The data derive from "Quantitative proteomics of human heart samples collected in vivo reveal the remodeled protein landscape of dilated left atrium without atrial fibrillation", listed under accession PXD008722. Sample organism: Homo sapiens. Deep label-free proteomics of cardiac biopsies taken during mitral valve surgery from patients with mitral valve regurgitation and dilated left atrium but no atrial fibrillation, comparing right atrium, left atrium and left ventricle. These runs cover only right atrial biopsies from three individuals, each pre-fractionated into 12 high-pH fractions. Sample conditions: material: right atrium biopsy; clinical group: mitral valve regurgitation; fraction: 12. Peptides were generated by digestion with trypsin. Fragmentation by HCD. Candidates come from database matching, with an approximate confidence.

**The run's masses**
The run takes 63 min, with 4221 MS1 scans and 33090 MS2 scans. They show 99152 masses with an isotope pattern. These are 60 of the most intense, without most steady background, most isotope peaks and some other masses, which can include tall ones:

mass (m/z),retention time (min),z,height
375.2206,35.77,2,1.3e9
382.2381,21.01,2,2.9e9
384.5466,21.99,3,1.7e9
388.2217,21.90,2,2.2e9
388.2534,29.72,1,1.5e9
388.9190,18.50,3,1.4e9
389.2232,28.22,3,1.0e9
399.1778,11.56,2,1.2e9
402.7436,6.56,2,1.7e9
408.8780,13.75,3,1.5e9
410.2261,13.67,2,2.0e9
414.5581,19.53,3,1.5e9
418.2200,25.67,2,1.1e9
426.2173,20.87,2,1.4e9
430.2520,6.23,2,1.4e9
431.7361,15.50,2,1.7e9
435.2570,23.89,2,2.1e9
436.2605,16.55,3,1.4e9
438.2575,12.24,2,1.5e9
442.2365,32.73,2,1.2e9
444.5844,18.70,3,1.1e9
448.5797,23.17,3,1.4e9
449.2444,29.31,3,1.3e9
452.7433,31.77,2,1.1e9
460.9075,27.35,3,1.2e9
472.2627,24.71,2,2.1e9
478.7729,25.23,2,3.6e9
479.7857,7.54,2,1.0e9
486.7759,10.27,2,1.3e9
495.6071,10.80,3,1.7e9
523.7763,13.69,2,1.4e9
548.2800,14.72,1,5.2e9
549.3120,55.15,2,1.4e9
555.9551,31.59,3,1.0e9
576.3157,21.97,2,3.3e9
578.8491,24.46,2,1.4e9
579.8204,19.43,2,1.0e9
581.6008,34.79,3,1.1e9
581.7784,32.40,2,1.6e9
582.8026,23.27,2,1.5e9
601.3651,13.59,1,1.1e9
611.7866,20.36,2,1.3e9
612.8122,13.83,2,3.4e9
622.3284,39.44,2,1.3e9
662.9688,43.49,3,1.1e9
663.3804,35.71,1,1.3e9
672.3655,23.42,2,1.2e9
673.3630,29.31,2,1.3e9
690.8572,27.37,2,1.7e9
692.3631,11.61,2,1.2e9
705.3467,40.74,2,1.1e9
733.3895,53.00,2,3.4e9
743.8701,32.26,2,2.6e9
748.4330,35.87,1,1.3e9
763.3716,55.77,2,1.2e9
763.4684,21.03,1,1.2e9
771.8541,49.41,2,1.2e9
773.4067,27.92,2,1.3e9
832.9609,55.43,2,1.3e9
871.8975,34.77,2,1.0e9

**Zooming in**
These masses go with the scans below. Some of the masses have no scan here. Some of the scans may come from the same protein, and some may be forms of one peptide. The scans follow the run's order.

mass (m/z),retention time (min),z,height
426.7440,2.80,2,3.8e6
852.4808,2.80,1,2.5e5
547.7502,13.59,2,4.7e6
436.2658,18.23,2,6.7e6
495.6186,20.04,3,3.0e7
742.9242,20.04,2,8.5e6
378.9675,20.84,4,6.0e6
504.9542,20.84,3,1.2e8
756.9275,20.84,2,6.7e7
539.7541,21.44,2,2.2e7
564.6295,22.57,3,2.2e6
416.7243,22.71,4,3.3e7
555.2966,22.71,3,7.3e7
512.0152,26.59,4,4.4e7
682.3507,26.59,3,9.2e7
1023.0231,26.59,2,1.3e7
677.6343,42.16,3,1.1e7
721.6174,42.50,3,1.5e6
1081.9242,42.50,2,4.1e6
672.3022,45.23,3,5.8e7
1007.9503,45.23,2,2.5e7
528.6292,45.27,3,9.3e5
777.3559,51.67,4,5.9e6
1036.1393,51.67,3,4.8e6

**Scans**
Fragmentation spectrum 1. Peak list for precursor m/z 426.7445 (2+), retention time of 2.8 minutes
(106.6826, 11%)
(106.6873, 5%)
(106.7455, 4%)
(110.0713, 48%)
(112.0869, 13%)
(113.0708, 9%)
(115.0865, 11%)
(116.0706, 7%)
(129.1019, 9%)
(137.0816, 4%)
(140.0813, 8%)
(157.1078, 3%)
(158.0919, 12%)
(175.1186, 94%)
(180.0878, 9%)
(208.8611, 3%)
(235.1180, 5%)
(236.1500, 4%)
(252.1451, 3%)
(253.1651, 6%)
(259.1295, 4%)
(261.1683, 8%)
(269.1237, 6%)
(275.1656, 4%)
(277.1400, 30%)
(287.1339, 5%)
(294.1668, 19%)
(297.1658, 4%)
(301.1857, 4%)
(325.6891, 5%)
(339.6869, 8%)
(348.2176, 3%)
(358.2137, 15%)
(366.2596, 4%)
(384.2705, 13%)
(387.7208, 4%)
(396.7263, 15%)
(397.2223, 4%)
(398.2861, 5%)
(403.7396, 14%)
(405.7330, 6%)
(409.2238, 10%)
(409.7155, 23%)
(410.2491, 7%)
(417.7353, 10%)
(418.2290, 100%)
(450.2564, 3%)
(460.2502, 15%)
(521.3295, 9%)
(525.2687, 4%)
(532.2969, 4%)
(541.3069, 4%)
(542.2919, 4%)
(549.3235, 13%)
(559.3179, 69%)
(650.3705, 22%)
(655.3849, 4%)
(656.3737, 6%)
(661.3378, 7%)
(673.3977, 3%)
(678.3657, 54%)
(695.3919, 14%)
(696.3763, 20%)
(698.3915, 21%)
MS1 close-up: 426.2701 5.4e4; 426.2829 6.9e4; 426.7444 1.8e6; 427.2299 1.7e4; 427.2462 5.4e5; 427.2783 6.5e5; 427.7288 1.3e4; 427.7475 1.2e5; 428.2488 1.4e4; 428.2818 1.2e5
Suggested sequence: HRVGVER 99%
Peak identities:
(106.6826, 11%) = unassigned
(106.6873, 5%) = unassigned
(106.7455, 4%) = unassigned
(110.0713, 48%) = Imm-H
(112.0869, 13%) = Imm-R-NH3
(113.0708, 9%) = unassigned
(115.0865, 11%) = unassigned
(116.0706, 7%) = unassigned
(129.1019, 9%) = unassigned
(137.0816, 4%) = unassigned
(140.0813, 8%) = unassigned
(157.1078, 3%) = y1-H2O
(158.0919, 12%) = y1-NH3
(175.1186, 94%) = y1
(180.0878, 9%) = unassigned
(208.8611, 3%) = unassigned
(235.1180, 5%) = unassigned
(236.1500, 4%) = unassigned
(252.1451, 3%) = unassigned
(253.1651, 6%) = unassigned
(259.1295, 4%) = unassigned
(261.1683, 8%) = unassigned
(269.1237, 6%) = unassigned
(275.1656, 4%) = b5^2+
(277.1400, 30%) = b2-NH3
(287.1339, 5%) = y2-NH3
(294.1668, 19%) = b2
(297.1658, 4%) = unassigned
(301.1857, 4%) = unassigned
(325.6891, 5%) = unassigned
(339.6869, 8%) = b6^2+
(348.2176, 3%) = unassigned
(358.2137, 15%) = y6^2+
(366.2596, 4%) = unassigned
(384.2705, 13%) = unassigned
(387.7208, 4%) = unassigned
(396.7263, 15%) = unassigned
(397.2223, 4%) = unassigned
(398.2861, 5%) = unassigned
(403.7396, 14%) = unassigned
(405.7330, 6%) = unassigned
(409.2238, 10%) = unassigned
(409.7155, 23%) = unassigned
(410.2491, 7%) = unassigned
(417.7353, 10%) = precursor-H2O^2+
(418.2290, 100%) = precursor-NH3^2+
(450.2564, 3%) = b4
(460.2502, 15%) = y4
(521.3295, 9%) = a5
(525.2687, 4%) = unassigned
(532.2969, 4%) = b5-NH3
(541.3069, 4%) = y5-H2O
(542.2919, 4%) = y5-NH3
(549.3235, 13%) = b5
(559.3179, 69%) = y5
(650.3705, 22%) = a6
(655.3849, 4%) = unassigned
(656.3737, 6%) = unassigned
(661.3378, 7%) = b6-NH3
(673.3977, 3%) = unassigned
(678.3657, 54%) = b6
(695.3919, 14%) = unassigned
(696.3763, 20%) = unassigned
(698.3915, 21%) = y6-NH3

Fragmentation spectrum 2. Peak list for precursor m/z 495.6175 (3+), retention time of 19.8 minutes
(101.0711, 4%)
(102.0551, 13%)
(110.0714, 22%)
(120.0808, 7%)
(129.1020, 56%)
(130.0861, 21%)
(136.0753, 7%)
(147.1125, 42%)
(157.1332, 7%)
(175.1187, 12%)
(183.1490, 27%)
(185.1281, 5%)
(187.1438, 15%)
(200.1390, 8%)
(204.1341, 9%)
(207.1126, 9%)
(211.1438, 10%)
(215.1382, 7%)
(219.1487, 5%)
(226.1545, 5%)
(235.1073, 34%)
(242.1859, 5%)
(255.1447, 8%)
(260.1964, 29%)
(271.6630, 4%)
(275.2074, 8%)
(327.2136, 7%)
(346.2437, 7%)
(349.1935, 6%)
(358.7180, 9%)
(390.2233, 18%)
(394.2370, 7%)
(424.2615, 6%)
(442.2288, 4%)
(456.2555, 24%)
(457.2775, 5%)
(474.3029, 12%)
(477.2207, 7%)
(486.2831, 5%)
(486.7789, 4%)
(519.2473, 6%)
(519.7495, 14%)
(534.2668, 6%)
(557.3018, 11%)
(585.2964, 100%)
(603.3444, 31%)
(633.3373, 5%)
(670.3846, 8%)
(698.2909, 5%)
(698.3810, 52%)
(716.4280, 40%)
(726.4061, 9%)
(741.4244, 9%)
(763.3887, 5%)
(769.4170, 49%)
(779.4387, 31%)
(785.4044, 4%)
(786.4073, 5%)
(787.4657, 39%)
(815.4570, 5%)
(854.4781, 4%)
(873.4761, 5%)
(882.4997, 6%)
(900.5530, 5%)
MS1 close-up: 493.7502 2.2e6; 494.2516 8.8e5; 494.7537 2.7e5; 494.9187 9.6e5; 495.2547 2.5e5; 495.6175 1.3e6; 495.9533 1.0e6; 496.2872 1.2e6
Suggested sequence: RVAEELALEQAKK 99%
Peak identities:
(101.0711, 4%) = Imm-Q
(102.0551, 13%) = Imm-E
(110.0714, 22%) = unassigned
(120.0808, 7%) = b2-NH3^2+
(129.1020, 56%) = y1-H2O
(130.0861, 21%) = y1-NH3
(136.0753, 7%) = unassigned
(147.1125, 42%) = y1
(157.1332, 7%) = internal LA-CO
(175.1187, 12%) = unassigned
(183.1490, 27%) = unassigned
(185.1281, 5%) = internal LA
(187.1438, 15%) = unassigned
(200.1390, 8%) = internal AK
(204.1341, 9%) = unassigned
(207.1126, 9%) = unassigned
(211.1438, 10%) = unassigned
(215.1382, 7%) = unassigned
(219.1487, 5%) = unassigned
(226.1545, 5%) = unassigned
(235.1073, 34%) = unassigned
(242.1859, 5%) = unassigned
(255.1447, 8%) = unassigned
(260.1964, 29%) = unassigned
(271.6630, 4%) = unassigned
(275.2074, 8%) = y2
(327.2136, 7%) = b3
(346.2437, 7%) = y3
(349.1935, 6%) = unassigned
(358.7180, 9%) = y6^2+
(390.2233, 18%) = unassigned
(394.2370, 7%) = y7^2+
(424.2615, 6%) = unassigned
(442.2288, 4%) = internal ALEQ
(456.2555, 24%) = b4
(457.2775, 5%) = y4-NH3
(474.3029, 12%) = y4
(477.2207, 7%) = unassigned
(486.2831, 5%) = unassigned
(486.7789, 4%) = unassigned
(519.2473, 6%) = unassigned
(519.7495, 14%) = unassigned
(534.2668, 6%) = unassigned
(557.3018, 11%) = a5
(585.2964, 100%) = b5
(603.3444, 31%) = y5
(633.3373, 5%) = unassigned
(670.3846, 8%) = a6
(698.2909, 5%) = unassigned
(698.3810, 52%) = b6
(716.4280, 40%) = y6
(726.4061, 9%) = unassigned
(741.4244, 9%) = a7
(763.3887, 5%) = unassigned
(769.4170, 49%) = b7
(779.4387, 31%) = unassigned
(785.4044, 4%) = unassigned
(786.4073, 5%) = unassigned
(787.4657, 39%) = y7
(815.4570, 5%) = unassigned
(854.4781, 4%) = unassigned
(873.4761, 5%) = unassigned
(882.4997, 6%) = b8
(900.5530, 5%) = y8

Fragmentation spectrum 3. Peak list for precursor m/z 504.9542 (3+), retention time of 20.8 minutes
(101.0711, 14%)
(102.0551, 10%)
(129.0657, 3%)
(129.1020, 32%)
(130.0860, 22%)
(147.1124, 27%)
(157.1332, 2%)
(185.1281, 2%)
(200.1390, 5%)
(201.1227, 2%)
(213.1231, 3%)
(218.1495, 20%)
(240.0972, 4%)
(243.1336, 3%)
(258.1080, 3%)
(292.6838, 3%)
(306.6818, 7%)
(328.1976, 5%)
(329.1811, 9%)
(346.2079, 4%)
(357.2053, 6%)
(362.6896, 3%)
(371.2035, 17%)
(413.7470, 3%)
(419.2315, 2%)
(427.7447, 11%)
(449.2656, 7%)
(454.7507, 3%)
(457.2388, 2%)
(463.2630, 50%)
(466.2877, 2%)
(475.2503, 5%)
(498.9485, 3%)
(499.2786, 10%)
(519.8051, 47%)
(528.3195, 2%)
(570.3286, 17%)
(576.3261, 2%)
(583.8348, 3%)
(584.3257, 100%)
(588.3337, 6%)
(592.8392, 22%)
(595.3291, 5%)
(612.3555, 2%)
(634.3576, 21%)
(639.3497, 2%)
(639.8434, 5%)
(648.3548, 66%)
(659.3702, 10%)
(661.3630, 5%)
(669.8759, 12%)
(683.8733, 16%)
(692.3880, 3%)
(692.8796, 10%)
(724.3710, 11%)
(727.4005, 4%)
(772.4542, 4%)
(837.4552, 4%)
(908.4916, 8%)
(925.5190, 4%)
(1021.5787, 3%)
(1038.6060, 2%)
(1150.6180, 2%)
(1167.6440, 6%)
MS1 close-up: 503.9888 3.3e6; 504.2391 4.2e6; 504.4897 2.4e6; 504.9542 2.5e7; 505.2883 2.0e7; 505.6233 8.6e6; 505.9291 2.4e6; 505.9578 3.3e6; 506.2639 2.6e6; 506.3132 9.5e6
Suggested sequence: RRVAEELALEQAK 99%
Peak identities:
(101.0711, 14%) = Imm-Q
(102.0551, 10%) = Imm-E
(129.0657, 3%) = unassigned
(129.1020, 32%) = y1-H2O
(130.0860, 22%) = y1-NH3
(147.1124, 27%) = y1
(157.1332, 2%) = internal LA-CO
(185.1281, 2%) = internal LA
(200.1390, 5%) = y2-H2O
(201.1227, 2%) = y2-NH3
(213.1231, 3%) = unassigned
(218.1495, 20%) = y2
(240.0972, 4%) = internal EQ-H2O
(243.1336, 3%) = internal EL
(258.1080, 3%) = internal EQ
(292.6838, 3%) = unassigned
(306.6818, 7%) = b5^2+
(328.1976, 5%) = y3-H2O
(329.1811, 9%) = y3-NH3
(346.2079, 4%) = y3
(357.2053, 6%) = unassigned
(362.6896, 3%) = b6-NH3^2+
(371.2035, 17%) = b6^2+
(413.7470, 3%) = unassigned
(419.2315, 2%) = b7-NH3^2+
(427.7447, 11%) = b7^2+
(449.2656, 7%) = unassigned
(454.7507, 3%) = b8-NH3^2+
(457.2388, 2%) = y4-H2O
(463.2630, 50%) = b8^2+
(466.2877, 2%) = b4-NH3
(475.2503, 5%) = y4
(498.9485, 3%) = precursor-H2O^3+
(499.2786, 10%) = precursor-NH3^3+
(519.8051, 47%) = b9^2+
(528.3195, 2%) = unassigned
(570.3286, 17%) = y5-H2O
(576.3261, 2%) = unassigned
(583.8348, 3%) = unassigned
(584.3257, 100%) = b10^2+
(588.3337, 6%) = y5
(592.8392, 22%) = unassigned
(595.3291, 5%) = b5-NH3
(612.3555, 2%) = b5
(634.3576, 21%) = unassigned
(639.3497, 2%) = b11-H2O^2+
(639.8434, 5%) = b11-NH3^2+
(648.3548, 66%) = b11^2+
(659.3702, 10%) = y6
(661.3630, 5%) = unassigned
(669.8759, 12%) = y12-H2O^2+
(683.8733, 16%) = b12^2+
(692.3880, 3%) = unassigned
(692.8796, 10%) = unassigned
(724.3710, 11%) = b6-NH3
(727.4005, 4%) = unassigned
(772.4542, 4%) = y7
(837.4552, 4%) = b7-NH3
(908.4916, 8%) = b8-NH3
(925.5190, 4%) = b8
(1021.5787, 3%) = b9-NH3
(1038.6060, 2%) = b9
(1150.6180, 2%) = b10-NH3
(1167.6440, 6%) = b10

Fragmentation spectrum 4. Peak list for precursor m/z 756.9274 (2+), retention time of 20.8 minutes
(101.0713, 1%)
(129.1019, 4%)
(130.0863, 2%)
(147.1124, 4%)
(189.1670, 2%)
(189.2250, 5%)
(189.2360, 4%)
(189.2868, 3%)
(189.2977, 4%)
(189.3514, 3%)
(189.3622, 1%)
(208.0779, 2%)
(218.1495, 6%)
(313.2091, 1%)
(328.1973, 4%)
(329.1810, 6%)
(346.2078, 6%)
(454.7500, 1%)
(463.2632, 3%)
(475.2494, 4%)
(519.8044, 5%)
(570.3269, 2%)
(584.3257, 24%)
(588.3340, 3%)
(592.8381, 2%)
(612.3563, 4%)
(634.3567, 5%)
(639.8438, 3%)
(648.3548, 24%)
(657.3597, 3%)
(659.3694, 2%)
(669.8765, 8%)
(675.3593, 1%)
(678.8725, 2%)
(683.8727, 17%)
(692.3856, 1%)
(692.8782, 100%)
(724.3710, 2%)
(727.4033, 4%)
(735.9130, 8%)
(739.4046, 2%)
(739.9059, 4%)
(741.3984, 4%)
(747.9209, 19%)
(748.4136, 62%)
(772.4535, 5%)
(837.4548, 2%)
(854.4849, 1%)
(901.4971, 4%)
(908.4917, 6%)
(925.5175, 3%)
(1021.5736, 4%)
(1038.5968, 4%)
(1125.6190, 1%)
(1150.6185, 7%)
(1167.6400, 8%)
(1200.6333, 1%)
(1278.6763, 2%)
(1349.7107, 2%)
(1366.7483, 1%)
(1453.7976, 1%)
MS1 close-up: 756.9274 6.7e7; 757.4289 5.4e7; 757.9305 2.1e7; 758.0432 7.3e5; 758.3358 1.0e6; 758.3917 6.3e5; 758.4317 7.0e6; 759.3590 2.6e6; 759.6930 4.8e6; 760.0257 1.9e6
Same neutral mass as scan 3, in a different charge state and at about the same time. Shared peaks include that scan's b12^2+, y1, y2, y3, y4, y5, y6 and y7.
Suggested sequence: RRVAEELALEQAK 99%
Peak identities:
(101.0713, 1%) = Imm-Q
(129.1019, 4%) = y1-H2O
(130.0863, 2%) = y1-NH3
(147.1124, 4%) = y1
(189.1670, 2%) = unassigned
(189.2250, 5%) = unassigned
(189.2360, 4%) = unassigned
(189.2868, 3%) = unassigned
(189.2977, 4%) = unassigned
(189.3514, 3%) = unassigned
(189.3622, 1%) = unassigned
(208.0779, 2%) = unassigned
(218.1495, 6%) = y2
(313.2091, 1%) = b2
(328.1973, 4%) = y3-H2O
(329.1810, 6%) = y3-NH3
(346.2078, 6%) = y3
(454.7500, 1%) = b8-NH3^2+
(463.2632, 3%) = b8^2+
(475.2494, 4%) = y4
(519.8044, 5%) = b9^2+
(570.3269, 2%) = y5-H2O
(584.3257, 24%) = b10^2+
(588.3340, 3%) = y5
(592.8381, 2%) = unassigned
(612.3563, 4%) = b5
(634.3567, 5%) = unassigned
(639.8438, 3%) = b11-NH3^2+
(648.3548, 24%) = b11^2+
(657.3597, 3%) = unassigned
(659.3694, 2%) = y6
(669.8765, 8%) = y12-H2O^2+
(675.3593, 1%) = b12-NH3^2+
(678.8725, 2%) = y12^2+
(683.8727, 17%) = b12^2+
(692.3856, 1%) = unassigned
(692.8782, 100%) = unassigned
(724.3710, 2%) = b6-NH3
(727.4033, 4%) = unassigned
(735.9130, 8%) = unassigned
(739.4046, 2%) = unassigned
(739.9059, 4%) = unassigned
(741.3984, 4%) = b6
(747.9209, 19%) = precursor-H2O^2+
(748.4136, 62%) = precursor-NH3^2+
(772.4535, 5%) = y7
(837.4548, 2%) = b7-NH3
(854.4849, 1%) = b7
(901.4971, 4%) = y8
(908.4917, 6%) = b8-NH3
(925.5175, 3%) = b8
(1021.5736, 4%) = b9-NH3
(1038.5968, 4%) = b9
(1125.6190, 1%) = unassigned
(1150.6185, 7%) = b10-NH3
(1167.6400, 8%) = b10
(1200.6333, 1%) = y11
(1278.6763, 2%) = b11-NH3
(1349.7107, 2%) = b12-NH3
(1366.7483, 1%) = b12
(1453.7976, 1%) = unassigned

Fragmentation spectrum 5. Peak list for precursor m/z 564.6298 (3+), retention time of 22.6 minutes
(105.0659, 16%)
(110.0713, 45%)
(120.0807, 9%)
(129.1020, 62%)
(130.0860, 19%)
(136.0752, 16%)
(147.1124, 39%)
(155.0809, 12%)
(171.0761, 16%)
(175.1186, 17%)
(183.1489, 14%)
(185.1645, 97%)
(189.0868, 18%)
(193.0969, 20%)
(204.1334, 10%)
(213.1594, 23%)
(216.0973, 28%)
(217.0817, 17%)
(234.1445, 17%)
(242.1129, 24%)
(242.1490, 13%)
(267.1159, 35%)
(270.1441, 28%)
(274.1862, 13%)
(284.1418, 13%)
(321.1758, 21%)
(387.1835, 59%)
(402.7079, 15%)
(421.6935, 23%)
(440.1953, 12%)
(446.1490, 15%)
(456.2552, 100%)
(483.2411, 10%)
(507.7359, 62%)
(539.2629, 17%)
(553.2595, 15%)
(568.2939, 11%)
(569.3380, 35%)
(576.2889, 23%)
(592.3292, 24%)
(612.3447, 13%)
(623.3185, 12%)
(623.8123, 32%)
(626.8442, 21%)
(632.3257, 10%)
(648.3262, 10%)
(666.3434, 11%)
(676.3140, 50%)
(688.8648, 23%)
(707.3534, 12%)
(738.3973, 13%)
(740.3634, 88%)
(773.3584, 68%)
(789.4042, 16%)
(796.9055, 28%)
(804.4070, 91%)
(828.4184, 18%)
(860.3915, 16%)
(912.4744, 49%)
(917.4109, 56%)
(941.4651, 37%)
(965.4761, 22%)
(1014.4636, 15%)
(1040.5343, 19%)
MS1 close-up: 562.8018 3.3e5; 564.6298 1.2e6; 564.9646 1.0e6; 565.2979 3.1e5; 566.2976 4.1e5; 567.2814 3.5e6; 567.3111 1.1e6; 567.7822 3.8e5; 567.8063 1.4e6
Suggested sequence: TS(fo)VIQGIHTDHNTLK 50% or T(fo)SVIQGIHTDHNTLK 30% or (fo)-TSVIQGIHTDHNTLK 5%
The doubt is over which residue is modified.
Peak identities for the leading candidate:
(105.0659, 16%) = unassigned
(110.0713, 45%) = Imm-H
(120.0807, 9%) = unassigned
(129.1020, 62%) = y1-H2O
(130.0860, 19%) = y1-NH3
(136.0752, 16%) = unassigned
(147.1124, 39%) = y1
(155.0809, 12%) = unassigned
(171.0761, 16%) = unassigned
(175.1186, 17%) = unassigned
(183.1489, 14%) = unassigned
(185.1645, 97%) = unassigned
(189.0868, 18%) = a2
(193.0969, 20%) = unassigned
(204.1334, 10%) = unassigned
(213.1594, 23%) = unassigned
(216.0973, 28%) = unassigned
(217.0817, 17%) = b2
(234.1445, 17%) = unassigned
(242.1129, 24%) = unassigned
(242.1490, 13%) = unassigned
(267.1159, 35%) = unassigned
(270.1441, 28%) = unassigned
(274.1862, 13%) = unassigned
(284.1418, 13%) = unassigned
(321.1758, 21%) = unassigned
(387.1835, 59%) = unassigned
(402.7079, 15%) = unassigned
(421.6935, 23%) = unassigned
(440.1953, 12%) = unassigned
(446.1490, 15%) = unassigned
(456.2552, 100%) = unassigned
(483.2411, 10%) = y8^2+
(507.7359, 62%) = unassigned
(539.2629, 17%) = unassigned
(553.2595, 15%) = unassigned
(568.2939, 11%) = y10^2+
(569.3380, 35%) = unassigned
(576.2889, 23%) = unassigned
(592.3292, 24%) = unassigned
(612.3447, 13%) = y5
(623.3185, 12%) = y11-H2O^2+
(623.8123, 32%) = y11-NH3^2+
(626.8442, 21%) = unassigned
(632.3257, 10%) = y11^2+
(648.3262, 10%) = unassigned
(666.3434, 11%) = unassigned
(676.3140, 50%) = unassigned
(688.8648, 23%) = y12^2+
(707.3534, 12%) = unassigned
(738.3973, 13%) = y13^2+
(740.3634, 88%) = unassigned
(773.3584, 68%) = unassigned
(789.4042, 16%) = unassigned
(796.9055, 28%) = unassigned
(804.4070, 91%) = unassigned
(828.4184, 18%) = y7
(860.3915, 16%) = unassigned
(912.4744, 49%) = unassigned
(917.4109, 56%) = unassigned
(941.4651, 37%) = unassigned
(965.4761, 22%) = y8
(1014.4636, 15%) = unassigned
(1040.5343, 19%) = unassigned

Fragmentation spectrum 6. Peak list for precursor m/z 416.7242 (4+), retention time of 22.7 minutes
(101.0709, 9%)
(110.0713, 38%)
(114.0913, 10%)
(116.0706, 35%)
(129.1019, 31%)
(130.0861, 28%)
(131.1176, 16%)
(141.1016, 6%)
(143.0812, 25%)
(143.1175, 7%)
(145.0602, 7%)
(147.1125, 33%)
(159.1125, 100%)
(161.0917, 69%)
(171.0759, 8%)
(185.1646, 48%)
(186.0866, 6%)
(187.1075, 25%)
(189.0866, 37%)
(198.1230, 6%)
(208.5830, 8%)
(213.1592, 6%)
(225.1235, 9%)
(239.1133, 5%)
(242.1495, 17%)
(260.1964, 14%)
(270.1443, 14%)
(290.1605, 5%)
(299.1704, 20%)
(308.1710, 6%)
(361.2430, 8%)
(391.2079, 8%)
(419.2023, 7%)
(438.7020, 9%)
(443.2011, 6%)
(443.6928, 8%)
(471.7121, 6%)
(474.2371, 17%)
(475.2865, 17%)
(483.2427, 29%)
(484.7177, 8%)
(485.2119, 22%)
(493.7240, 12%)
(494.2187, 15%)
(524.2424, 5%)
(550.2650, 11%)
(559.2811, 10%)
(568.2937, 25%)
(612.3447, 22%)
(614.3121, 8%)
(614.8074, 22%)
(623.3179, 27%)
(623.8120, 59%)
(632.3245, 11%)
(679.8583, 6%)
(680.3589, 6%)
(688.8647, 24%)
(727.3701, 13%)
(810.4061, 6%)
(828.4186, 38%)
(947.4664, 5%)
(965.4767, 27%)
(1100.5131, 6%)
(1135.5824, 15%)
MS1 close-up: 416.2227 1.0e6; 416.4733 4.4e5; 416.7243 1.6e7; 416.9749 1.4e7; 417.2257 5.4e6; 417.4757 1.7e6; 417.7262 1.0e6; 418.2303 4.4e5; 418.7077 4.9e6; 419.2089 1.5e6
Suggested sequence: TSVIQGIHTDHNTLK 99%
Peak identities:
(101.0709, 9%) = Imm-Q
(110.0713, 38%) = Imm-H
(114.0913, 10%) = unassigned
(116.0706, 35%) = unassigned
(129.1019, 31%) = y1-H2O
(130.0861, 28%) = y1-NH3
(131.1176, 16%) = unassigned
(141.1016, 6%) = unassigned
(143.0812, 25%) = unassigned
(143.1175, 7%) = unassigned
(145.0602, 7%) = unassigned
(147.1125, 33%) = y1
(159.1125, 100%) = internal SV-CO
(161.0917, 69%) = a2
(171.0759, 8%) = b2-H2O
(185.1646, 48%) = internal VI-CO
(186.0866, 6%) = internal QG
(187.1075, 25%) = internal SV
(189.0866, 37%) = b2
(198.1230, 6%) = unassigned
(208.5830, 8%) = unassigned
(213.1592, 6%) = internal VI
(225.1235, 9%) = unassigned
(239.1133, 5%) = internal HT
(242.1495, 17%) = internal IQ
(260.1964, 14%) = y2
(270.1443, 14%) = b3-H2O
(290.1605, 5%) = unassigned
(299.1704, 20%) = internal IQG
(308.1710, 6%) = internal GIH
(361.2430, 8%) = y3
(391.2079, 8%) = unassigned
(419.2023, 7%) = unassigned
(438.7020, 9%) = unassigned
(443.2011, 6%) = unassigned
(443.6928, 8%) = unassigned
(471.7121, 6%) = unassigned
(474.2371, 17%) = y8-H2O^2+
(475.2865, 17%) = y4
(483.2427, 29%) = y8^2+
(484.7177, 8%) = unassigned
(485.2119, 22%) = unassigned
(493.7240, 12%) = unassigned
(494.2187, 15%) = unassigned
(524.2424, 5%) = unassigned
(550.2650, 11%) = unassigned
(559.2811, 10%) = unassigned
(568.2937, 25%) = y10^2+
(612.3447, 22%) = y5
(614.3121, 8%) = unassigned
(614.8074, 22%) = unassigned
(623.3179, 27%) = y11-H2O^2+
(623.8120, 59%) = y11-NH3^2+
(632.3245, 11%) = y11^2+
(679.8583, 6%) = y12-H2O^2+
(680.3589, 6%) = y12-NH3^2+
(688.8647, 24%) = y12^2+
(727.3701, 13%) = y6
(810.4061, 6%) = y7-H2O
(828.4186, 38%) = y7
(947.4664, 5%) = y8-H2O
(965.4767, 27%) = y8
(1100.5131, 6%) = unassigned
(1135.5824, 15%) = y10

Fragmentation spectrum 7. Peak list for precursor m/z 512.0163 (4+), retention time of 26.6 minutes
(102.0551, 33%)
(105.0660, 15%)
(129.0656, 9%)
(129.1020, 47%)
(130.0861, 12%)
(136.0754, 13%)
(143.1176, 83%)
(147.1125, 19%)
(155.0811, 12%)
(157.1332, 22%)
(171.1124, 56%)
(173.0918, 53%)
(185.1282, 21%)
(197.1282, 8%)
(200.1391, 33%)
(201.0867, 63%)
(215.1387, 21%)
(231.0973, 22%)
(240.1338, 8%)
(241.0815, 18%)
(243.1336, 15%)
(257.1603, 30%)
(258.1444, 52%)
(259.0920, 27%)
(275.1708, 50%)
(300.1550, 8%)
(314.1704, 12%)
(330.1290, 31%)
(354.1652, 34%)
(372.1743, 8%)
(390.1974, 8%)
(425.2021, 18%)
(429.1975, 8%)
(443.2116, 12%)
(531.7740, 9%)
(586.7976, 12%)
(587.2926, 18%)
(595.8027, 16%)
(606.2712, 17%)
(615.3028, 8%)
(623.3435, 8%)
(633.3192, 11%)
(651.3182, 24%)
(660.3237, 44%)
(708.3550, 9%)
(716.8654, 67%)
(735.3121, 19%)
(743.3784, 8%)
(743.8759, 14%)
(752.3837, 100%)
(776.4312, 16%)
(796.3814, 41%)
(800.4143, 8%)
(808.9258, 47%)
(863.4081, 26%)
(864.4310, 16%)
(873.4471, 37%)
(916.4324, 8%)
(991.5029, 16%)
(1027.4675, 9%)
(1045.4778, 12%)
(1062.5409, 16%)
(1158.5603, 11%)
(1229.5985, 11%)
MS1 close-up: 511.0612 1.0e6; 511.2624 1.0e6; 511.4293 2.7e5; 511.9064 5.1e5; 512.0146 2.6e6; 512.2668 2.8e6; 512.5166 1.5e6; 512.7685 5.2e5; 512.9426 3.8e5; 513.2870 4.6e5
Suggested sequence: VAEELALEQAKKESEDQK 99%
Peak identities:
(102.0551, 33%) = Imm-E
(105.0660, 15%) = unassigned
(129.0656, 9%) = unassigned
(129.1020, 47%) = y1-H2O
(130.0861, 12%) = y1-NH3
(136.0754, 13%) = unassigned
(143.1176, 83%) = a2
(147.1125, 19%) = y1
(155.0811, 12%) = unassigned
(157.1332, 22%) = internal LA-CO
(171.1124, 56%) = b2
(173.0918, 53%) = internal AE-CO
(185.1282, 21%) = internal LA
(197.1282, 8%) = unassigned
(200.1391, 33%) = internal AK
(201.0867, 63%) = internal AE
(215.1387, 21%) = internal EL-CO
(231.0973, 22%) = internal EE-CO
(240.1338, 8%) = unassigned
(241.0815, 18%) = internal EE-H2O
(243.1336, 15%) = internal EL
(257.1603, 30%) = y2-H2O
(258.1444, 52%) = y2-NH3
(259.0920, 27%) = internal EE
(275.1708, 50%) = y2
(300.1550, 8%) = b3
(314.1704, 12%) = internal ELA
(330.1290, 31%) = internal AEE
(354.1652, 34%) = internal EEL-H2O
(372.1743, 8%) = internal EEL
(390.1974, 8%) = y3
(425.2021, 18%) = unassigned
(429.1975, 8%) = b4
(443.2116, 12%) = internal AEEL
(531.7740, 9%) = y9^2+
(586.7976, 12%) = y10-H2O^2+
(587.2926, 18%) = y10-NH3^2+
(595.8027, 16%) = y10^2+
(606.2712, 17%) = y5
(615.3028, 8%) = unassigned
(623.3435, 8%) = unassigned
(633.3192, 11%) = unassigned
(651.3182, 24%) = y11-H2O^2+
(660.3237, 44%) = y11^2+
(708.3550, 9%) = y12-NH3^2+
(716.8654, 67%) = y12^2+
(735.3121, 19%) = y6
(743.3784, 8%) = y13-H2O^2+
(743.8759, 14%) = y13-NH3^2+
(752.3837, 100%) = y13^2+
(776.4312, 16%) = unassigned
(796.3814, 41%) = unassigned
(800.4143, 8%) = y14-NH3^2+
(808.9258, 47%) = y14^2+
(863.4081, 26%) = y7
(864.4310, 16%) = unassigned
(873.4471, 37%) = y15^2+
(916.4324, 8%) = unassigned
(991.5029, 16%) = y8
(1027.4675, 9%) = unassigned
(1045.4778, 12%) = unassigned
(1062.5409, 16%) = y9
(1158.5603, 11%) = unassigned
(1229.5985, 11%) = unassigned

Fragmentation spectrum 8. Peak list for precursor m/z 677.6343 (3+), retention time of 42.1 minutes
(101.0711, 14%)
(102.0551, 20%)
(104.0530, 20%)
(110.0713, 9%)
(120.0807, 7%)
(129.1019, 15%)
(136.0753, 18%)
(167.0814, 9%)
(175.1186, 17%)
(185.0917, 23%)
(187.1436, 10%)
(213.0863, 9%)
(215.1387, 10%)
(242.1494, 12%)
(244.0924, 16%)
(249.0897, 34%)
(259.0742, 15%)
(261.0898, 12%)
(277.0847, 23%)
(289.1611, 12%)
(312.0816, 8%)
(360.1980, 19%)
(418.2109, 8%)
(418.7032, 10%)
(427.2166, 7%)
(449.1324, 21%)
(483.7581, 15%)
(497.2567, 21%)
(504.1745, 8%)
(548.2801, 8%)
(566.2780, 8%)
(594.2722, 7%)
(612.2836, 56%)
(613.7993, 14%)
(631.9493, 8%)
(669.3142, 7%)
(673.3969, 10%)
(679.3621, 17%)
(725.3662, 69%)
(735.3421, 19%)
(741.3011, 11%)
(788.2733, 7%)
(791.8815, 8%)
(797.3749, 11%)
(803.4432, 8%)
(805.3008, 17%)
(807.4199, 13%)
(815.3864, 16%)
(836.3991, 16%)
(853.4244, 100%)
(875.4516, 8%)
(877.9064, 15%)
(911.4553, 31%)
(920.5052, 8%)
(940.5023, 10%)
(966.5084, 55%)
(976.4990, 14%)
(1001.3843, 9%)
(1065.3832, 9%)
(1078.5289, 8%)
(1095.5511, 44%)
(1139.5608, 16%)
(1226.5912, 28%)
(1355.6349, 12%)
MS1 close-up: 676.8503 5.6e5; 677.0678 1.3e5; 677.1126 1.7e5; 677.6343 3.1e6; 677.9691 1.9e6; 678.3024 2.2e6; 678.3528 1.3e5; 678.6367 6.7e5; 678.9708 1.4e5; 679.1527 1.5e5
Suggested sequence: M(ox)EGDLNEMEIQLN(deam)HANR 99%
Peak identities:
(101.0711, 14%) = Imm-Q
(102.0551, 20%) = Imm-E
(104.0530, 20%) = Imm-M
(110.0713, 9%) = Imm-H
(120.0807, 7%) = unassigned
(129.1019, 15%) = unassigned
(136.0753, 18%) = unassigned
(167.0814, 9%) = unassigned
(175.1186, 17%) = y1
(185.0917, 23%) = unassigned
(187.1436, 10%) = unassigned
(213.0863, 9%) = b2-CH4SO
(215.1387, 10%) = unassigned
(242.1494, 12%) = internal IQ
(244.0924, 16%) = internal NE
(249.0897, 34%) = a2
(259.0742, 15%) = b2-H2O
(261.0898, 12%) = internal EM
(277.0847, 23%) = b2
(289.1611, 12%) = y2
(312.0816, 8%) = unassigned
(360.1980, 19%) = y3
(418.2109, 8%) = unassigned
(418.7032, 10%) = y7-NH3^2+
(427.2166, 7%) = y7^2+
(449.1324, 21%) = b4
(483.7581, 15%) = y8^2+
(497.2567, 21%) = y4
(504.1745, 8%) = internal NEME
(548.2801, 8%) = y9^2+
(566.2780, 8%) = unassigned
(594.2722, 7%) = unassigned
(612.2836, 56%) = y5
(613.7993, 14%) = y10^2+
(631.9493, 8%) = unassigned
(669.3142, 7%) = y11-H2O^2+
(673.3969, 10%) = unassigned
(679.3621, 17%) = unassigned
(725.3662, 69%) = y6
(735.3421, 19%) = y12^2+
(741.3011, 11%) = b7-CH4SO
(788.2733, 7%) = b7-NH3
(791.8815, 8%) = y13^2+
(797.3749, 11%) = unassigned
(803.4432, 8%) = unassigned
(805.3008, 17%) = b7
(807.4199, 13%) = unassigned
(815.3864, 16%) = unassigned
(836.3991, 16%) = y7-NH3
(853.4244, 100%) = y7
(875.4516, 8%) = unassigned
(877.9064, 15%) = y15^2+
(911.4553, 31%) = unassigned
(920.5052, 8%) = unassigned
(940.5023, 10%) = unassigned
(966.5084, 55%) = y8
(976.4990, 14%) = unassigned
(1001.3843, 9%) = b9-CH4SO
(1065.3832, 9%) = b9
(1078.5289, 8%) = y9-NH3
(1095.5511, 44%) = y9
(1139.5608, 16%) = unassigned
(1226.5912, 28%) = y10
(1355.6349, 12%) = y11

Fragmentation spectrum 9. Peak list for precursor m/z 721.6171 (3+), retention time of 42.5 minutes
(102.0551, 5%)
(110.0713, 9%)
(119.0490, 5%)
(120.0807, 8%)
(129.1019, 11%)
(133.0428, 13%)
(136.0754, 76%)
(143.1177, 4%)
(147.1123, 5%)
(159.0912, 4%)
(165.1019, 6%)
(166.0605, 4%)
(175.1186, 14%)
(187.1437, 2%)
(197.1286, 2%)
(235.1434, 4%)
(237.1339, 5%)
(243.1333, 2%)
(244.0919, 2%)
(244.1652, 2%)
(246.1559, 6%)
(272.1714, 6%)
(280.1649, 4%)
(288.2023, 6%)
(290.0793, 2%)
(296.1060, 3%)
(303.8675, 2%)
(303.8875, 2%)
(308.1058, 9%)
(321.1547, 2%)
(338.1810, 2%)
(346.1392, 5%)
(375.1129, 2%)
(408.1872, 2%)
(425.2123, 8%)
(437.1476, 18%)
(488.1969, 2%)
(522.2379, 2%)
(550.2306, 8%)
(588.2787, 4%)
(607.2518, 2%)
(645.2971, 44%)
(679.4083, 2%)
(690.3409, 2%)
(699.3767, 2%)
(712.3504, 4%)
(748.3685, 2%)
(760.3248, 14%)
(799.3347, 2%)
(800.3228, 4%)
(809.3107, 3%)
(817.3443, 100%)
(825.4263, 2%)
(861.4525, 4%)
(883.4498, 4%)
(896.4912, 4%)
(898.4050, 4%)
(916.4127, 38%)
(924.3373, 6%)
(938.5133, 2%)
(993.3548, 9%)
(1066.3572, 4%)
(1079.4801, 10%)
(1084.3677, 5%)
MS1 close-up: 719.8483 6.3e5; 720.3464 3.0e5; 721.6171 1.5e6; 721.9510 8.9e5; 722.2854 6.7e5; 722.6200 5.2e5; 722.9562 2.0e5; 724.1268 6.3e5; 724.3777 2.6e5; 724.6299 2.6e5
Suggested sequence: FC(cam)EIGSDDC(cam)YVGDGYSYR 99%
Peak identities:
(102.0551, 5%) = Imm-E
(110.0713, 9%) = unassigned
(119.0490, 5%) = unassigned
(120.0807, 8%) = Imm-F
(129.1019, 11%) = unassigned
(133.0428, 13%) = Imm-C(cam)
(136.0754, 76%) = Imm-Y
(143.1177, 4%) = unassigned
(147.1123, 5%) = unassigned
(159.0912, 4%) = unassigned
(165.1019, 6%) = unassigned
(166.0605, 4%) = unassigned
(175.1186, 14%) = y1
(187.1437, 2%) = unassigned
(197.1286, 2%) = unassigned
(235.1434, 4%) = unassigned
(237.1339, 5%) = unassigned
(243.1333, 2%) = internal EI
(244.0919, 2%) = unassigned
(244.1652, 2%) = unassigned
(246.1559, 6%) = unassigned
(272.1714, 6%) = unassigned
(280.1649, 4%) = unassigned
(288.2023, 6%) = unassigned
(290.0793, 2%) = internal C(cam)E
(296.1060, 3%) = unassigned
(303.8675, 2%) = unassigned
(303.8875, 2%) = unassigned
(308.1058, 9%) = b2
(321.1547, 2%) = y2-NH3
(338.1810, 2%) = y2
(346.1392, 5%) = unassigned
(375.1129, 2%) = internal GSDD
(408.1872, 2%) = y3-NH3
(425.2123, 8%) = y3
(437.1476, 18%) = b3
(488.1969, 2%) = unassigned
(522.2379, 2%) = a4
(550.2306, 8%) = b4
(588.2787, 4%) = y4
(607.2518, 2%) = b5
(645.2971, 44%) = y5
(679.4083, 2%) = unassigned
(690.3409, 2%) = unassigned
(699.3767, 2%) = unassigned
(712.3504, 4%) = unassigned
(748.3685, 2%) = unassigned
(760.3248, 14%) = y6
(799.3347, 2%) = y7-H2O
(800.3228, 4%) = y7-NH3
(809.3107, 3%) = b7
(817.3443, 100%) = y7
(825.4263, 2%) = unassigned
(861.4525, 4%) = unassigned
(883.4498, 4%) = unassigned
(896.4912, 4%) = unassigned
(898.4050, 4%) = y8-H2O
(916.4127, 38%) = y8
(924.3373, 6%) = b8
(938.5133, 2%) = unassigned
(993.3548, 9%) = unassigned
(1066.3572, 4%) = b9-H2O
(1079.4801, 10%) = y9
(1084.3677, 5%) = b9

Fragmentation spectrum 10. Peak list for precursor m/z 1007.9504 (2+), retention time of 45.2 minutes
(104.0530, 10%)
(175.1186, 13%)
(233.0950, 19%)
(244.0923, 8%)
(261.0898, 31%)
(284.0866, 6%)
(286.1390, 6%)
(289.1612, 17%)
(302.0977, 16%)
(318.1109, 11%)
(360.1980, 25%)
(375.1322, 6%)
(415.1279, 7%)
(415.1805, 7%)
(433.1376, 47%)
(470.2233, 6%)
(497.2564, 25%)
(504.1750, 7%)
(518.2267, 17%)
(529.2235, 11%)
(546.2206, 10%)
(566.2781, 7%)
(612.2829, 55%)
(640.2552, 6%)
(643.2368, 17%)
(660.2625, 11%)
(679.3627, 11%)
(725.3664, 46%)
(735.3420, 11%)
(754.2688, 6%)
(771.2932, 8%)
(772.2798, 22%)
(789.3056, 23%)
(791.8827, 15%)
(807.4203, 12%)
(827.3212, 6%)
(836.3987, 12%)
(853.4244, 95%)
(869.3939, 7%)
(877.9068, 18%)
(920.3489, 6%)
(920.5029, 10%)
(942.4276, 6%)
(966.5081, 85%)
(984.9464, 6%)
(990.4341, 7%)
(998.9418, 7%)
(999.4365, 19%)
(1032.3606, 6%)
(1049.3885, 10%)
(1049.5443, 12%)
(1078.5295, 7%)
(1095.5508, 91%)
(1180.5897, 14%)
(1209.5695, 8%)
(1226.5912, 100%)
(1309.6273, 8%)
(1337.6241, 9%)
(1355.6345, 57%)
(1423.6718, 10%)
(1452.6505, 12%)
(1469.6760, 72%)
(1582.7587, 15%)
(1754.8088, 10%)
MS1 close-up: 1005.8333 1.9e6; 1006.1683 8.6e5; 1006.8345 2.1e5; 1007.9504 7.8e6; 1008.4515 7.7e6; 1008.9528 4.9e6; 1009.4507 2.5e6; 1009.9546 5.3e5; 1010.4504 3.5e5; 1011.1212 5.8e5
Against scan 8, the neutral mass is about 15.99 Da lighter. Recurring here: that scan's y7, y8, y9, y10, y11, y12^2+, y13^2+ and y15^2+. Shifted by that mass: scan 8's b2 to 261.0898, b4 to 433.1376, b7 to 789.3056, b9 to 1049.3885.
Suggested sequence: MEGDLNEMEIQLN(deam)HANR 99%
Peak identities:
(104.0530, 10%) = Imm-M
(175.1186, 13%) = y1
(233.0950, 19%) = a2
(244.0923, 8%) = internal NE
(261.0898, 31%) = b2
(284.0866, 6%) = internal EGD-H2O
(286.1390, 6%) = internal GDL
(289.1612, 17%) = y2
(302.0977, 16%) = internal EGD
(318.1109, 11%) = b3
(360.1980, 25%) = y3
(375.1322, 6%) = internal NEM
(415.1279, 7%) = b4-H2O
(415.1805, 7%) = internal EGDL
(433.1376, 47%) = b4
(470.2233, 6%) = unassigned
(497.2564, 25%) = y4
(504.1750, 7%) = internal NEME
(518.2267, 17%) = a5
(529.2235, 11%) = unassigned
(546.2206, 10%) = b5
(566.2781, 7%) = unassigned
(612.2829, 55%) = y5
(640.2552, 6%) = unassigned
(643.2368, 17%) = b6-NH3
(660.2625, 11%) = b6
(679.3627, 11%) = unassigned
(725.3664, 46%) = y6
(735.3420, 11%) = y12^2+
(754.2688, 6%) = unassigned
(771.2932, 8%) = b7-H2O
(772.2798, 22%) = b7-NH3
(789.3056, 23%) = b7
(791.8827, 15%) = y13^2+
(807.4203, 12%) = unassigned
(827.3212, 6%) = unassigned
(836.3987, 12%) = y7-NH3
(853.4244, 95%) = y7
(869.3939, 7%) = y15-NH3^2+
(877.9068, 18%) = y15^2+
(920.3489, 6%) = b8
(920.5029, 10%) = unassigned
(942.4276, 6%) = y16^2+
(966.5081, 85%) = y8
(984.9464, 6%) = unassigned
(990.4341, 7%) = unassigned
(998.9418, 7%) = precursor-H2O^2+
(999.4365, 19%) = precursor-NH3^2+
(1032.3606, 6%) = b9-NH3
(1049.3885, 10%) = b9
(1049.5443, 12%) = unassigned
(1078.5295, 7%) = y9-NH3
(1095.5508, 91%) = y9
(1180.5897, 14%) = unassigned
(1209.5695, 8%) = y10-NH3
(1226.5912, 100%) = y10
(1309.6273, 8%) = unassigned
(1337.6241, 9%) = y11-H2O
(1355.6345, 57%) = y11
(1423.6718, 10%) = unassigned
(1452.6505, 12%) = y12-NH3
(1469.6760, 72%) = y12
(1582.7587, 15%) = y13
(1754.8088, 10%) = y15

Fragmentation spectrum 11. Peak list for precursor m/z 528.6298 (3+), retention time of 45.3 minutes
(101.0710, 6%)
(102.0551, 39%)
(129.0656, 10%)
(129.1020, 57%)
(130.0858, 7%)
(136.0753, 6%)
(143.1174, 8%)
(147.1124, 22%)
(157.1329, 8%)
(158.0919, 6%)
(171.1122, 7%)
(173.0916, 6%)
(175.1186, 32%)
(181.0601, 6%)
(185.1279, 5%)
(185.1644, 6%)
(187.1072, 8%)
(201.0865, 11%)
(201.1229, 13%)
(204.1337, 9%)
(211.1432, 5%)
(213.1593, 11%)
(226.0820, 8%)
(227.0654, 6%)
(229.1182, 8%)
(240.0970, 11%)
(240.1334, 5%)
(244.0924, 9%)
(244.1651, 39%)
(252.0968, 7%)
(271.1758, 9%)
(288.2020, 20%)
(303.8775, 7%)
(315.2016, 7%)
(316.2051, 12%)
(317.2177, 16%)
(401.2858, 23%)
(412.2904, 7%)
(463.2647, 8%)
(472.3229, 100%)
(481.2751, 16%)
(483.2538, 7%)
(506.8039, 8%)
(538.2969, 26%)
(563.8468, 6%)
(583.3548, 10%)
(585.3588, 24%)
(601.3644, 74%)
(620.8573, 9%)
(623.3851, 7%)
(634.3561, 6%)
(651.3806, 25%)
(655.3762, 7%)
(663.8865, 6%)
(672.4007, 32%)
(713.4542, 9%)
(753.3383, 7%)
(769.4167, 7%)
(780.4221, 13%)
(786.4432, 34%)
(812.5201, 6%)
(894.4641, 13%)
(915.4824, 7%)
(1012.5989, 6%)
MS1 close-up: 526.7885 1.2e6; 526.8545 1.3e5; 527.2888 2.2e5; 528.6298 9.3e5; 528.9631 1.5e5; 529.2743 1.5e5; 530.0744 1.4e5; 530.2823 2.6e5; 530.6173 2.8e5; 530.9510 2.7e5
Suggested sequence: EQKLGLENAEALIR 99%
Peak identities:
(101.0710, 6%) = Imm-Q
(102.0551, 39%) = a1
(129.0656, 10%) = unassigned
(129.1020, 57%) = unassigned
(130.0858, 7%) = unassigned
(136.0753, 6%) = unassigned
(143.1174, 8%) = internal LG-CO
(147.1124, 22%) = unassigned
(157.1329, 8%) = internal AL-CO
(158.0919, 6%) = y1-NH3
(171.1122, 7%) = internal LG
(173.0916, 6%) = internal AE-CO
(175.1186, 32%) = y1
(181.0601, 6%) = unassigned
(185.1279, 5%) = internal AL
(185.1644, 6%) = unassigned
(187.1072, 8%) = unassigned
(201.0865, 11%) = internal AE
(201.1229, 13%) = unassigned
(204.1337, 9%) = unassigned
(211.1432, 5%) = unassigned
(213.1593, 11%) = unassigned
(226.0820, 8%) = internal EN-H2O
(227.0654, 6%) = unassigned
(229.1182, 8%) = unassigned
(240.0970, 11%) = b2-H2O
(240.1334, 5%) = unassigned
(244.0924, 9%) = internal EN
(244.1651, 39%) = unassigned
(252.0968, 7%) = unassigned
(271.1758, 9%) = y2-NH3
(288.2020, 20%) = y2
(303.8775, 7%) = unassigned
(315.2016, 7%) = unassigned
(316.2051, 12%) = unassigned
(317.2177, 16%) = unassigned
(401.2858, 23%) = y3
(412.2904, 7%) = internal KLGL
(463.2647, 8%) = unassigned
(472.3229, 100%) = y4
(481.2751, 16%) = b4-H2O
(483.2538, 7%) = b9-H2O^2+
(506.8039, 8%) = unassigned
(538.2969, 26%) = b5-H2O
(563.8468, 6%) = unassigned
(583.3548, 10%) = y5-H2O
(585.3588, 24%) = unassigned
(601.3644, 74%) = y5
(620.8573, 9%) = unassigned
(623.3851, 7%) = unassigned
(634.3561, 6%) = unassigned
(651.3806, 25%) = b6-H2O
(655.3762, 7%) = y6-NH3
(663.8865, 6%) = y12^2+
(672.4007, 32%) = y6
(713.4542, 9%) = unassigned
(753.3383, 7%) = unassigned
(769.4167, 7%) = y7-NH3
(780.4221, 13%) = b7-H2O
(786.4432, 34%) = y7
(812.5201, 6%) = unassigned
(894.4641, 13%) = b8-H2O
(915.4824, 7%) = y8
(1012.5989, 6%) = unassigned

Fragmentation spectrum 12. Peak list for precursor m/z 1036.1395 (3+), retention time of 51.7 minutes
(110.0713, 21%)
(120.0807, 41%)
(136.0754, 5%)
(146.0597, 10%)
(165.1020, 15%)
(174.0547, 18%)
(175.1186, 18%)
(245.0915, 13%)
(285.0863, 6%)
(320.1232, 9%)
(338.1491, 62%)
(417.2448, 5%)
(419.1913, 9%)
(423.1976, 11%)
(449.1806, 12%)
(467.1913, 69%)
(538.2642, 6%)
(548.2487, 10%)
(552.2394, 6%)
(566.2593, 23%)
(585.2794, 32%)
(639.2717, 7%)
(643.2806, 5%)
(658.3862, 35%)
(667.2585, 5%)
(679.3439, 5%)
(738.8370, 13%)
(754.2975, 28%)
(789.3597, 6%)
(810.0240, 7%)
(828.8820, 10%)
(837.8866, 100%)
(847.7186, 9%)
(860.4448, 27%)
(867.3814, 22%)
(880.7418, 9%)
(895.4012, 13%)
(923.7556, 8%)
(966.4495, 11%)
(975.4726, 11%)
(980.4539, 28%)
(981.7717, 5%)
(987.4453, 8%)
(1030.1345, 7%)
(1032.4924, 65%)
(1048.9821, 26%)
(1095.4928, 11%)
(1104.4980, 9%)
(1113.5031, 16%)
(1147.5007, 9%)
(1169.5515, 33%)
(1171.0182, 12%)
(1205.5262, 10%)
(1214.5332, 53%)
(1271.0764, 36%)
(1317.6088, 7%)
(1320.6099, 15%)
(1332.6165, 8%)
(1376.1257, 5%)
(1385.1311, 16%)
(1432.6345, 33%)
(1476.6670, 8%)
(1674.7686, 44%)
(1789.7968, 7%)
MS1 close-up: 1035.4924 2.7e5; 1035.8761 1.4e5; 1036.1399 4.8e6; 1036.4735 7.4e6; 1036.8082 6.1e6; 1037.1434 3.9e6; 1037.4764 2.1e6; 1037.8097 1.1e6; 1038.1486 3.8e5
Suggested sequence: FW(kyn)EVISDEHGIDPTGSYHGDSDLQLER 90%
Peak identities:
(110.0713, 21%) = Imm-H
(120.0807, 41%) = Imm-F
(136.0754, 5%) = Imm-Y
(146.0597, 10%) = unassigned
(165.1020, 15%) = unassigned
(174.0547, 18%) = unassigned
(175.1186, 18%) = y1
(245.0915, 13%) = unassigned
(285.0863, 6%) = unassigned
(320.1232, 9%) = internal W(kyn)E
(338.1491, 62%) = b2
(417.2448, 5%) = y3
(419.1913, 9%) = internal W(kyn)EV
(423.1976, 11%) = internal HGID
(449.1806, 12%) = b3-H2O
(467.1913, 69%) = b3
(538.2642, 6%) = a4
(548.2487, 10%) = b4-H2O
(552.2394, 6%) = unassigned
(566.2593, 23%) = b4
(585.2794, 32%) = y10^2+
(639.2717, 7%) = unassigned
(643.2806, 5%) = internal PTGSYH
(658.3862, 35%) = y5
(667.2585, 5%) = unassigned
(679.3439, 5%) = b5
(738.8370, 13%) = y13^2+
(754.2975, 28%) = unassigned
(789.3597, 6%) = y14^2+
(810.0240, 7%) = unassigned
(828.8820, 10%) = y15-H2O^2+
(837.8866, 100%) = y15^2+
(847.7186, 9%) = unassigned
(860.4448, 27%) = y7
(867.3814, 22%) = unassigned
(880.7418, 9%) = y24^3+
(895.4012, 13%) = y16^2+
(923.7556, 8%) = y25^3+
(966.4495, 11%) = unassigned
(975.4726, 11%) = y8
(980.4539, 28%) = y18^2+
(981.7717, 5%) = unassigned
(987.4453, 8%) = unassigned
(1030.1345, 7%) = precursor-H2O^3+
(1032.4924, 65%) = y9
(1048.9821, 26%) = y19^2+
(1095.4928, 11%) = unassigned
(1104.4980, 9%) = y20-H2O^2+
(1113.5031, 16%) = y20^2+
(1147.5007, 9%) = b9
(1169.5515, 33%) = y10
(1171.0182, 12%) = y21^2+
(1205.5262, 10%) = y22-H2O^2+
(1214.5332, 53%) = y22^2+
(1271.0764, 36%) = y23^2+
(1317.6088, 7%) = b11
(1320.6099, 15%) = y24^2+
(1332.6165, 8%) = y11
(1376.1257, 5%) = y25-H2O^2+
(1385.1311, 16%) = y25^2+
(1432.6345, 33%) = b12
(1476.6670, 8%) = y13
(1674.7686, 44%) = y15
(1789.7968, 7%) = y16

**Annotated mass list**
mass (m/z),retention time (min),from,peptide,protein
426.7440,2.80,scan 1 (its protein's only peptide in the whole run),HRVGVER,ERMP1 (rests on one peptide)
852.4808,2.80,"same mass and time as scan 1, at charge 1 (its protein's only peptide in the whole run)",HRVGVER,ERMP1 (rests on one peptide)
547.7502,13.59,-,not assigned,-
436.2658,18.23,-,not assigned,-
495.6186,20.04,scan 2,RVAEELALEQAKK,CHCHD3
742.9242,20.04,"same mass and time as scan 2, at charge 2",RVAEELALEQAKK,CHCHD3
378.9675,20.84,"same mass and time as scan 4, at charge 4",RRVAEELALEQAK,CHCHD3
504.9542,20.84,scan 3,RRVAEELALEQAK,CHCHD3
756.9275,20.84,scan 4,RRVAEELALEQAK,CHCHD3
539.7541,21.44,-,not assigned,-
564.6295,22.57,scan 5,TS(fo)VIQGIHTDHNTLK (site uncertain),LYRM7
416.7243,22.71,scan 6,TSVIQGIHTDHNTLK,LYRM7
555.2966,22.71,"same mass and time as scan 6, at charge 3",TSVIQGIHTDHNTLK,LYRM7
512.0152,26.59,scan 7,VAEELALEQAKKESEDQK,CHCHD3
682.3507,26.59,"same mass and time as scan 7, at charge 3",VAEELALEQAKKESEDQK,CHCHD3
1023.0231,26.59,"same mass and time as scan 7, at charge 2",VAEELALEQAKKESEDQK,CHCHD3
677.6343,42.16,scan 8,M(ox)EGDLNEMEIQLN(deam)HANR,MYH1 (or a close relative)
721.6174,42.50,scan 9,FC(cam)EIGSDDC(cam)YVGDGYSYR,HABP2
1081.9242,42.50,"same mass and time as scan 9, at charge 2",FC(cam)EIGSDDC(cam)YVGDGYSYR,HABP2
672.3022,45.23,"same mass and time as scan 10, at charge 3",MEGDLNEMEIQLN(deam)HANR,MYH1 (or a close relative)
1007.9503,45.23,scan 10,MEGDLNEMEIQLN(deam)HANR,MYH1 (or a close relative)
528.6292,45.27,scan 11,EQKLGLENAEALIR,RO60
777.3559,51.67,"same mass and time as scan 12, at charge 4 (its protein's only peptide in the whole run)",FW(kyn)EVISDEHGIDPTGSYHGDSDLQLER,TUBB2A (or a close relative) (rests on one peptide)
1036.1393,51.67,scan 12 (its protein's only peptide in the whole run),FW(kyn)EVISDEHGIDPTGSYHGDSDLQLER,TUBB2A (or a close relative) (rests on one peptide)

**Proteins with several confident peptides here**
- Scans 2, 3, 4 and 7: 3 peptides of MICOS complex subunit MIC19 (CHCHD3, Q9NX63). These scans cover residues 64-83 of its 227 residues.